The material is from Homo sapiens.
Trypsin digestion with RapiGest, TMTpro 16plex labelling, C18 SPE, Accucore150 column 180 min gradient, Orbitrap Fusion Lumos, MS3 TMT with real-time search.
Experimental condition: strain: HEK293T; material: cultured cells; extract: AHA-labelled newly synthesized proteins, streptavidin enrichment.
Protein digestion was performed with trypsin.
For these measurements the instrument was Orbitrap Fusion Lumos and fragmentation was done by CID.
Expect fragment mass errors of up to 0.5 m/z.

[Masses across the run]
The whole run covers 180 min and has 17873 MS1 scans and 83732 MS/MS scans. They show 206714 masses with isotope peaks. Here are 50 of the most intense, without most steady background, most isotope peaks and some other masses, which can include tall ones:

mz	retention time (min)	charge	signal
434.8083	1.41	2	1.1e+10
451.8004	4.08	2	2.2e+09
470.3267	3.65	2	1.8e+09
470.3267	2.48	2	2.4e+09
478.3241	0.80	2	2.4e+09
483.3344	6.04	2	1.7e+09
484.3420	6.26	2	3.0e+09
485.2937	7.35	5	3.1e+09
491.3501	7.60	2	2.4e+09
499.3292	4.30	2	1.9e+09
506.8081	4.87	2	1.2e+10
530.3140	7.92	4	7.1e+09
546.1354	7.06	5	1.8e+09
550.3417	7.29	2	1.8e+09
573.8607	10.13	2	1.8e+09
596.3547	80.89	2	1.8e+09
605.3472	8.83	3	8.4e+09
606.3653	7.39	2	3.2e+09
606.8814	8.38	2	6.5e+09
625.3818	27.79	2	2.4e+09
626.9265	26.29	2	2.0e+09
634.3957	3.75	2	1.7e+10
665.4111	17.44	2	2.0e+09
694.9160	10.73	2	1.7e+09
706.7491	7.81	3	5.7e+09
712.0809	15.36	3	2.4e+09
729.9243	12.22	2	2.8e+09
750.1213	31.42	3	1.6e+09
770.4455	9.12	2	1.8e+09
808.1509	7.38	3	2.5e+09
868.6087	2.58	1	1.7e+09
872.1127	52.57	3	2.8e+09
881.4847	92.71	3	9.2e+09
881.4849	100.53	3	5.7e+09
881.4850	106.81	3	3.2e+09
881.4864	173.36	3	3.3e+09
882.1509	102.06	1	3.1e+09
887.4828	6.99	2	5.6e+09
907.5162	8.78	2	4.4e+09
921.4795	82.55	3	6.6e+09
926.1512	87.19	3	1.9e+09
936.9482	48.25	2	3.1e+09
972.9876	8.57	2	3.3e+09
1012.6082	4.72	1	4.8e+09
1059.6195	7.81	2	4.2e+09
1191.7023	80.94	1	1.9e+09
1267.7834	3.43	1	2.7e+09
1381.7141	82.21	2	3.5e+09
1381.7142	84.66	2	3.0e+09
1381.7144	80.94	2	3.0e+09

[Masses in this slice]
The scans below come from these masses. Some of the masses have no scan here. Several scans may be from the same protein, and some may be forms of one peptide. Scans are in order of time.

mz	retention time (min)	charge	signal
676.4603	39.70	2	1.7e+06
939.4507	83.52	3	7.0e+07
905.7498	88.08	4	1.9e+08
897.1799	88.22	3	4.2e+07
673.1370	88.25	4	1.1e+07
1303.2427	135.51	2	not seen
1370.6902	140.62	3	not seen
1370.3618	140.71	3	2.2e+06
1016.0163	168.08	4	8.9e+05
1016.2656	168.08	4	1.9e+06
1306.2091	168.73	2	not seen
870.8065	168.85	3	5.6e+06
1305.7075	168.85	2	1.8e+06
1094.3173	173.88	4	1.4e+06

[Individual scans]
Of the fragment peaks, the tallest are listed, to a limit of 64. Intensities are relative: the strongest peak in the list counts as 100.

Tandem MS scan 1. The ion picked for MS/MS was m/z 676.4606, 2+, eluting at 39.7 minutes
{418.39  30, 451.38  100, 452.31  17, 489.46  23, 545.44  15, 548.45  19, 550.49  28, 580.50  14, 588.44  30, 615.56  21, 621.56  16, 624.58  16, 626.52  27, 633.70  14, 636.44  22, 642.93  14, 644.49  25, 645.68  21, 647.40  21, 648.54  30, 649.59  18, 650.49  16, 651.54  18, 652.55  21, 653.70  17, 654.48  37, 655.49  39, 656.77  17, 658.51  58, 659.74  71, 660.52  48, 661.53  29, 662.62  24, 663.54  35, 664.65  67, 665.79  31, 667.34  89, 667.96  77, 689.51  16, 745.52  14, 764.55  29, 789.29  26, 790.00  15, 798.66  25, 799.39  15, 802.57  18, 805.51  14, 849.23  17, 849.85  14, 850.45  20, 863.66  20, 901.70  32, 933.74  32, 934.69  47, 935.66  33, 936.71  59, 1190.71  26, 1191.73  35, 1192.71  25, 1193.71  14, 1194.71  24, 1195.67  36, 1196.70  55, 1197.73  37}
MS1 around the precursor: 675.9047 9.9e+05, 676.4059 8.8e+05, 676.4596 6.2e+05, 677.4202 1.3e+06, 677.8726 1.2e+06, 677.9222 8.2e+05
Fragment matches: 418.39 b1, 451.38 y1, 452.31 y1 13C, 489.46 b2, 550.49 y2, 588.44 b3, 663.54 y3, 667.34 p-H2O++, 689.51 b4, 764.55 y4, 802.57 b5, 863.66 y5, 901.70 b6, 934.69 y6, 935.66 y6 13C
Shortlist: {"[TMTpro]-LAVTLVK[TMTpro]": "95%"}

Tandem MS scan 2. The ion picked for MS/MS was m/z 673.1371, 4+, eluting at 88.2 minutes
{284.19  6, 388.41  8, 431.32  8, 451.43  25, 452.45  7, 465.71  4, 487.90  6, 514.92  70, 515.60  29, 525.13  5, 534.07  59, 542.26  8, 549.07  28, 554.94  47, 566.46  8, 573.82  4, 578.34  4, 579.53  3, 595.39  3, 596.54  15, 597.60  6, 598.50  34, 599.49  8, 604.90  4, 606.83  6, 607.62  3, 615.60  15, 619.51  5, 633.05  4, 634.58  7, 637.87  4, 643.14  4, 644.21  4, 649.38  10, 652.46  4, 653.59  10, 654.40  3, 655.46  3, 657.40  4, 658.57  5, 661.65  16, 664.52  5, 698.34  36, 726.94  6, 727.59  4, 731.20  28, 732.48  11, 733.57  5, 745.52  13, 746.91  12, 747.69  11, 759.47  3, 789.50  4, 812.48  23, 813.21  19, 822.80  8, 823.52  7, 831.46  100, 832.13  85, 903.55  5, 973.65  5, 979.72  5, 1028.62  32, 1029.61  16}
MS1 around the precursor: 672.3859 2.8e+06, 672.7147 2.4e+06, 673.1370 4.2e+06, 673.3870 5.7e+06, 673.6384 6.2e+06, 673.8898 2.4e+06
Fragment matches: 451.43 y1, 452.45 y1 13C, 514.92 y5++, 534.07 b7++, 542.26 y7+++, 596.54 y8+++, 598.50 y2, 599.49 y2 13C, 615.60 b8++, 619.51 b3, 653.59 y10+++, 731.20 y6++, 732.48 b4, 733.57 b4 13C, 745.52 y3, 789.50 b5, 812.48 y7++, 831.46 b9++, 903.55 b6, 979.72 y10++, 1028.62 y5, 1029.61 y5 13C
Shortlist: {"[TMTpro]-LNSIGNYYK[TMTpro]PWFFK[TMTpro]": "99%"}

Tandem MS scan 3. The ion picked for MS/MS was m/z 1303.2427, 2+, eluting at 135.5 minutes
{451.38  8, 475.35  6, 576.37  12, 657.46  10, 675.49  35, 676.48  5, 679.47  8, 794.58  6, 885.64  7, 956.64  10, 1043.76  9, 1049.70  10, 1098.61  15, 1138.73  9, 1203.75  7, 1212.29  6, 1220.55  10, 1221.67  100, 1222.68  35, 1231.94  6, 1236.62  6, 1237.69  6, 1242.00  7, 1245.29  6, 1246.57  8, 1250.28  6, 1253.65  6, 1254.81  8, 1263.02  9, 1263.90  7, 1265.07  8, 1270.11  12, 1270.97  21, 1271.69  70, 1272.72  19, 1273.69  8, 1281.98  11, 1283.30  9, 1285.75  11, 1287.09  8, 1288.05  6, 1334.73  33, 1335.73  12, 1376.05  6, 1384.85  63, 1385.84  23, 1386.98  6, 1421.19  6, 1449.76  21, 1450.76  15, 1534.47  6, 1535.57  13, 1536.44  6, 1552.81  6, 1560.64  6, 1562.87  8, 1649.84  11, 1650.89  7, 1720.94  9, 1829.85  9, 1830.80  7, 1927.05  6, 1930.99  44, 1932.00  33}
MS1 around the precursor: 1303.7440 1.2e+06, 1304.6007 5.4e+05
Fragment matches: 451.38 y1, 475.35 b2, 576.37 b3, 657.46 b4-H2O, 675.49 b4, 676.48 b4 13C, 679.47 y3, 794.58 y4, 885.64 b6, 956.64 b7, 1043.76 b8, 1138.73 b9-H2O, 1203.75 y8-H2O, 1221.67 y8, 1222.68 y8 13C, 1253.65 b10-H2O, 1271.69 b10, 1272.72 b10 13C, 1334.73 y9, 1335.73 y9 13C, 1384.85 b11, 1385.84 b11 13C, 1449.76 y10, 1450.76 y10 13C, 1562.87 y11, 1649.84 y12, 1650.89 y12 13C, 1720.94 y13, 1927.05 b16, 1930.99 y15, 1932.00 y15 13C
Shortlist: {"[TMTpro]-GLTVPIASIDIPSGWDVEK[TMTpro]": "99%"}

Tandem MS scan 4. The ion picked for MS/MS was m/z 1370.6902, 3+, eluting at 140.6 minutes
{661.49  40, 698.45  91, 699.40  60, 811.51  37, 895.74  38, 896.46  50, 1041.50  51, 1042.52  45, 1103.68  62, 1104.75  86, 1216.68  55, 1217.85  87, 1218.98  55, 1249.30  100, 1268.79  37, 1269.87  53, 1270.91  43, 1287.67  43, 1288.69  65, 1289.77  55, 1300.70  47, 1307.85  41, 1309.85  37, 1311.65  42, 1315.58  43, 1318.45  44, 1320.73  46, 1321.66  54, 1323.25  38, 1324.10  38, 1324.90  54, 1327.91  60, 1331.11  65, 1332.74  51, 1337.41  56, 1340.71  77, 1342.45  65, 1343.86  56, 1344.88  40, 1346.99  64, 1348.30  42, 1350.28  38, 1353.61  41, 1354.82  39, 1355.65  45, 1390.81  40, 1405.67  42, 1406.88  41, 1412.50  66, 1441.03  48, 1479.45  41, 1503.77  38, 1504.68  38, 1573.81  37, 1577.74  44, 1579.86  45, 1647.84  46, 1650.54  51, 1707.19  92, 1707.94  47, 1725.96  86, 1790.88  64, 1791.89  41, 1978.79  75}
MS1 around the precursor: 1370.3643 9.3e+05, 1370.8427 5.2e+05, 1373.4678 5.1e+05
Fragment matches: 661.49 b3, 698.45 y7, 811.51 y8, 1041.50 y10, 1103.68 b7 or y21++, 1216.68 b8, 1268.79 y12, 1287.67 b9, 1405.67 y13, 1573.81 b13, 1577.74 y15
Shortlist: {"[TMTpro]-LQDISELLATGAGLSESEAEPDGDHNITELPQAVAGR picked at isotope +2": "50%", "[TMTpro]-LQDISELLATGAGLSESEAEPDGDHN[Deamidated]ITELPQAVAGR picked at isotope +1": "35%", "[TMTpro]-LQDISELLATGAGLSESEAEPDGDHNITELPQ[Deamidated]AVAGR picked at isotope +1": "5%"}
The extra dalton could be deamidation or an isotope peak.

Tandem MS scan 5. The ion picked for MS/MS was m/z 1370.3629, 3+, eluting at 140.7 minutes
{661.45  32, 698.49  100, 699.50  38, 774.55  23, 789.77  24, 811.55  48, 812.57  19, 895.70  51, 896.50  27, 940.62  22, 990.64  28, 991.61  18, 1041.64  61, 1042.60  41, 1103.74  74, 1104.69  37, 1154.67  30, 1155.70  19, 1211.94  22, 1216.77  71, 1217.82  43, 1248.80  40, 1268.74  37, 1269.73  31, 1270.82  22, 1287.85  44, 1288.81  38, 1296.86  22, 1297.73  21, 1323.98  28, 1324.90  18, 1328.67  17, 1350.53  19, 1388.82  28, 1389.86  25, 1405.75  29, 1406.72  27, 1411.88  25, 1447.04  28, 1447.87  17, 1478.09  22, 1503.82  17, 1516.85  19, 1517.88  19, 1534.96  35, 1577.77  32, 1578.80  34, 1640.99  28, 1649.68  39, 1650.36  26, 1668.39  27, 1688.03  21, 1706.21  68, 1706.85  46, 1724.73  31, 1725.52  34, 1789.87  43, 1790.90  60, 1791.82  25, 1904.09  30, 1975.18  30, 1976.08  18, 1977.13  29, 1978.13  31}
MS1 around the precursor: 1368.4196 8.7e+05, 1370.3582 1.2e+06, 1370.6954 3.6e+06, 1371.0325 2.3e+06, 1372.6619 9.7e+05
Fragment matches: 661.45 b3, 698.49 y7, 699.50 y7 13C, 774.55 b4, 811.55 y8, 812.57 y8 13C, 940.62 y9, 990.64 b6, 991.61 b6 13C, 1041.64 y10, 1042.60 y10 13C, 1103.74 b7, 1104.69 b7 13C, 1154.67 y11, 1155.70 y11 13C, 1211.94 y23++, 1216.77 b8, 1217.82 b8 13C, 1268.74 y24++, 1269.73 y12, 1287.85 b9, 1288.81 b9 13C, 1388.82 b10, 1389.86 b10 13C, 1411.88 y28++ or b25-H2O++, 1447.04 y29++, 1478.09 b26++, 1503.82 y30++ or y14-H2O, 1516.85 b12, 1517.88 b12 13C, 1534.96 b27++, 1578.80 y15, 1640.99 b29-H2O++, 1649.68 b29++, 1668.39 y33++, 1706.21 b30++, 1724.73 y34++, 1790.90 y17, 1791.82 y17 13C, 1904.09 b34++
Shortlist: {"[TMTpro]-LQDISELLATGAGLSESEAEPDGDHN[Deamidated]ITELPQAVAGR": "80%", "something unlisted": "20%"}

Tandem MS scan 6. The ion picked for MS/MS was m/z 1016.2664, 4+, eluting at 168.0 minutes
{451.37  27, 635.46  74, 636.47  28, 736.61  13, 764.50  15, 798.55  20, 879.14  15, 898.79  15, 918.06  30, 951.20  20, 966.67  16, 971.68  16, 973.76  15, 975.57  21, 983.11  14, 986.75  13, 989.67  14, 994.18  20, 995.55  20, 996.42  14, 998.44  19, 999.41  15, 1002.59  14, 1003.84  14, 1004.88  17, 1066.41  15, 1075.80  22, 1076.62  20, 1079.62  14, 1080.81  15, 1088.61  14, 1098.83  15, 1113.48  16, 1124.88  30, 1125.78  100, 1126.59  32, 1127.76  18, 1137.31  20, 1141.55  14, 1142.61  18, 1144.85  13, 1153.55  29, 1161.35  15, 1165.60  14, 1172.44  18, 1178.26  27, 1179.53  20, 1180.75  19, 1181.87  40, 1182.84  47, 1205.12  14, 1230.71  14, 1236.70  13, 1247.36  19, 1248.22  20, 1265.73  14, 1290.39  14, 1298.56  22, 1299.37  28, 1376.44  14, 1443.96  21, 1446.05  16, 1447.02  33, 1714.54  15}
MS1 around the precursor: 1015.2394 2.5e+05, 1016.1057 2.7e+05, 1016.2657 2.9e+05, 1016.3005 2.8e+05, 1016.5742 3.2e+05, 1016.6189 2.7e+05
Fragment matches: 451.37 y1, 635.46 y3, 636.47 y3 13C, 736.61 b10++, 764.50 y4, 918.06 b13++, 975.57 b14++, 1075.80 b16++, 1079.62 y7, 1181.87 b18++, 1247.36 b19++
Shortlist: {"[TMTpro]-QENHFVEGLLYSLDEAVIMTGVMTDEAEPSK[TMTpro] picked at isotope +1": "85%", "something unlisted": "15%"}

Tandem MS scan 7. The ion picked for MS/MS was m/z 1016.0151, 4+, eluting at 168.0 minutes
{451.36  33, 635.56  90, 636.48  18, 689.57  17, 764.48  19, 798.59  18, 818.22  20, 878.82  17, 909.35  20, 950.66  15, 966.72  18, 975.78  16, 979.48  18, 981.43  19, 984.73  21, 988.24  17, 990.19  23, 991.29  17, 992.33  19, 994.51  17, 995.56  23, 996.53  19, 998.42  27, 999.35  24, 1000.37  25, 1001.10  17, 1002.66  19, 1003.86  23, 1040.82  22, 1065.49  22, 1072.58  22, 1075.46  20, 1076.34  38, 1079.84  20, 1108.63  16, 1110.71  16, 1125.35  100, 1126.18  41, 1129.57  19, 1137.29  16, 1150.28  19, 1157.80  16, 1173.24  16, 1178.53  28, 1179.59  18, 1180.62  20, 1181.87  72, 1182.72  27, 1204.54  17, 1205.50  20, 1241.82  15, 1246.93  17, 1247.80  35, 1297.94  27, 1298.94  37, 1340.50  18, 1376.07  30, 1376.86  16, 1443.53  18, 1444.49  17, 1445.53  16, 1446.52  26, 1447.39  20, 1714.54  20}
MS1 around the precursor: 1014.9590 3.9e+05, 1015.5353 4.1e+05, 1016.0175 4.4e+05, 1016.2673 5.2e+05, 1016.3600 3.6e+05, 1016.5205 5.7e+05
Fragment matches: 451.36 y1, 635.56 y3, 636.48 y3 13C, 764.48 y4, 818.22 b11++, 975.78 b14++, 992.33 y16++, 1075.46 b16++, 1125.35 b17++, 1129.57 y28+++, 1180.62 y8, 1181.87 b18++, 1297.94 b20++, 1376.07 b22++
Shortlist: {"[TMTpro]-QENHFVEGLLYSLDEAVIMTGVMTDEAEPSK[TMTpro]": "99%"}

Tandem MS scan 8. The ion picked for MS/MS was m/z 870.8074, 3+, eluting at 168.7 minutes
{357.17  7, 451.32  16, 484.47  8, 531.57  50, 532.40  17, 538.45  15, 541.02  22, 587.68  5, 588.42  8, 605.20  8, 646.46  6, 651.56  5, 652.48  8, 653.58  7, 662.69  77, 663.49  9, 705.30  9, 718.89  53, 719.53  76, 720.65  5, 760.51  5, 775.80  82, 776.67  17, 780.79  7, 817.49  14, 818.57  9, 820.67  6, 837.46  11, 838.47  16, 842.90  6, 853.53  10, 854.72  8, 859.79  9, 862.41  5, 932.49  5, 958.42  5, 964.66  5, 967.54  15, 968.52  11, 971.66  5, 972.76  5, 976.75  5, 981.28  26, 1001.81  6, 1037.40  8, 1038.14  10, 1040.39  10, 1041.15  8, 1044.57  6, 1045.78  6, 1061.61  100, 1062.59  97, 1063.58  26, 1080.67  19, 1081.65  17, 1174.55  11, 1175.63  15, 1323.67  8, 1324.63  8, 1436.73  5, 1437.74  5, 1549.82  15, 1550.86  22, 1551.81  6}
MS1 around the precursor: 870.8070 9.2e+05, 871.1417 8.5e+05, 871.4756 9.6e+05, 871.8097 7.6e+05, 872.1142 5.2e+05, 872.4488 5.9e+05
Fragment matches: 484.47 b5++, 531.57 y9++, 532.40 y4, 541.02 b6++, 646.46 y5, 652.48 b3, 662.69 b8++, 718.89 b9++, 760.51 y6, 775.80 b10++, 817.49 y7, 818.57 y7 13C, 838.47 b4, 964.66 y8, 967.54 b5, 968.52 b5 13C, 1040.39 b15++, 1061.61 y9, 1080.67 b6, 1174.55 y10, 1323.67 b8, 1324.63 b8 13C, 1436.73 b9, 1437.74 b9 13C, 1549.82 b10
Shortlist: {"[TMTpro]-SIFWELQDIIPFGNNPIFR": "99%"}

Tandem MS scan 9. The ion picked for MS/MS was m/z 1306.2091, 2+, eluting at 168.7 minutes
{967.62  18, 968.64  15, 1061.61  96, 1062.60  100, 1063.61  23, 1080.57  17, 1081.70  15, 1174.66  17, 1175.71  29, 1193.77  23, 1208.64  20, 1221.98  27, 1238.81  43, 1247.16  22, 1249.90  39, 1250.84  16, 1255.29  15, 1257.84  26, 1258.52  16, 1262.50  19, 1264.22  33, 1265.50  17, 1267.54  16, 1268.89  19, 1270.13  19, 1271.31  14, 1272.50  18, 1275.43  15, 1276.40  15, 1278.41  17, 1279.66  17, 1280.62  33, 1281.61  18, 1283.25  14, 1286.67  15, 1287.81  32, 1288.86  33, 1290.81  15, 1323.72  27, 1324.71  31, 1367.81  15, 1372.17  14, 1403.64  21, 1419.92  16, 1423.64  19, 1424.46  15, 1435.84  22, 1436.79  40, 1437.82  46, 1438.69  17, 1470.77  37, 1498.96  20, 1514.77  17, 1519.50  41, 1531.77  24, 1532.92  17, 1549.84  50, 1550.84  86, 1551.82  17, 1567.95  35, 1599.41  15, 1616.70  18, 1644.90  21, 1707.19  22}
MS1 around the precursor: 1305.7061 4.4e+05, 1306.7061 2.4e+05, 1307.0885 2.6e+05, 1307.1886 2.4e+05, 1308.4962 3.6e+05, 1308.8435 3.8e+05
Fragment matches: 967.62 b5, 968.64 b5 13C, 1062.60 y9, 1063.61 y9 13C, 1080.57 b6, 1175.71 y10, 1208.64 b7, 1288.86 y11, 1323.72 b8, 1403.64 y12, 1436.79 b9, 1514.77 y13-NH3, 1531.77 y13, 1532.92 y13 13C, 1549.84 b10, 1644.90 y14
Shortlist: {"[TMTpro]-SIFWELQDIIPFGN[Deamidated]NPIFR": "50%", "[TMTpro]-SIFWELQDIIPFGNN[Deamidated]PIFR": "15%", "[TMTpro]-SIFWELQDIIPFGNNPIFR picked at isotope +1": "15%", "something unlisted": "20%"}
The extra dalton could be deamidation or an isotope peak.

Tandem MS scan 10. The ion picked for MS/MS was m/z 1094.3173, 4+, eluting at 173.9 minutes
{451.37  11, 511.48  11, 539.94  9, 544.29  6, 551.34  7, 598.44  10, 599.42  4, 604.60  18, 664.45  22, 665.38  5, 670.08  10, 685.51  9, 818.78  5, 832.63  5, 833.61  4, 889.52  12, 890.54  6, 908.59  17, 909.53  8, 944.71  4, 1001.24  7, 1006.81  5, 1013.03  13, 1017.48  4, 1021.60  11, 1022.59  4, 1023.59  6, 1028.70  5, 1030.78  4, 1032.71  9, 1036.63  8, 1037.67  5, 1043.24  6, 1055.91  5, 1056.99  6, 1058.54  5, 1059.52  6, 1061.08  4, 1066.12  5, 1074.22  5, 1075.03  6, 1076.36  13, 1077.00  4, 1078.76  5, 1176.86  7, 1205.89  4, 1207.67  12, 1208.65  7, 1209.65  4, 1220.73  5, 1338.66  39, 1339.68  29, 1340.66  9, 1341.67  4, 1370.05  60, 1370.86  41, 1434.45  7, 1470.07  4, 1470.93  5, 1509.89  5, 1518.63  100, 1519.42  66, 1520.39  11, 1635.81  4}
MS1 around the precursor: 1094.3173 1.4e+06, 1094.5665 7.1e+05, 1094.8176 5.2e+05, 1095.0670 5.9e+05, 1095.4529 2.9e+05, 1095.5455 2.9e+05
Fragment matches: 451.37 y1, 511.48 b6++, 539.94 b7++, 551.34 b2, 598.44 y2, 599.42 y2 13C, 604.60 b8++, 664.45 b3, 665.38 b3 13C, 670.08 b9++, 685.51 y3, 832.63 y4, 889.52 y5, 908.59 b5, 909.53 b5 13C, 1021.60 b6, 1022.59 b6 13C, 1036.63 y6, 1037.67 y6 13C, 1078.76 b7, 1207.67 b8, 1208.65 b8 13C, 1220.73 y8, 1338.66 b9, 1339.68 b9 13C, 1370.05 y21++, 1434.45 y22++, 1518.63 y24++, 1635.81 b12
Shortlist: {"[TMTpro]-MDIPFLGEMPAEPMTIDELYELVVDAIFGFSFK[TMTpro] picked at isotope +1": "99%"}

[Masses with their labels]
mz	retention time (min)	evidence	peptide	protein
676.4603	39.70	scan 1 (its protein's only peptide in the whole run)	[TMTpro]-LAVTLVK[TMTpro]	CTNS (rests on one peptide)
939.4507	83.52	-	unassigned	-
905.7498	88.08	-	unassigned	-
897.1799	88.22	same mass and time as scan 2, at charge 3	[TMTpro]-LNSIGNYYK[TMTpro]PWFFK[TMTpro]	DHCR24
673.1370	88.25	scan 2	[TMTpro]-LNSIGNYYK[TMTpro]PWFFK[TMTpro]	DHCR24
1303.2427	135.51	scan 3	[TMTpro]-GLTVPIASIDIPSGWDVEK[TMTpro]	NAXE
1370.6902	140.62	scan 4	[TMTpro]-LQDISELLATGAGLSESEAEPDGDHNITELPQAVAGR picked at isotope +2 (uncertain)	PPAN
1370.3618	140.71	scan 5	[TMTpro]-LQDISELLATGAGLSESEAEPDGDHN[Deamidated]ITELPQAVAGR (uncertain)	PPAN, if the peptide is right
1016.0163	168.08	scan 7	[TMTpro]-QENHFVEGLLYSLDEAVIMTGVMTDEAEPSK[TMTpro]	DHCR24
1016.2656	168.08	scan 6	[TMTpro]-QENHFVEGLLYSLDEAVIMTGVMTDEAEPSK[TMTpro] picked at isotope +1	DHCR24
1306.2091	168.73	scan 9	[TMTpro]-SIFWELQDIIPFGN[Deamidated]NPIFR (only a guess)	DHCR24, if the peptide is right
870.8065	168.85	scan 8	[TMTpro]-SIFWELQDIIPFGNNPIFR	DHCR24
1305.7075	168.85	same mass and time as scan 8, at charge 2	[TMTpro]-SIFWELQDIIPFGNNPIFR	DHCR24
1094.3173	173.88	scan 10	[TMTpro]-MDIPFLGEMPAEPMTIDELYELVVDAIFGFSFK[TMTpro] picked at isotope +1	NAXE

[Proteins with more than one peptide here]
- Scans 2, 6, 7 and 8: 3 peptides of Delta(24)-sterol reductase (DHCR24, Q15392). These scans cover residues 262-306 and 334-352 of its 516 residues. Scan 9 may belong here too.
- Scans 3 and 10: 2 peptides of NAD(P)H-hydrate epimerase (NAXE, Q8NCW5). These scans cover residues 161-193 and 209-227 of its 288 residues.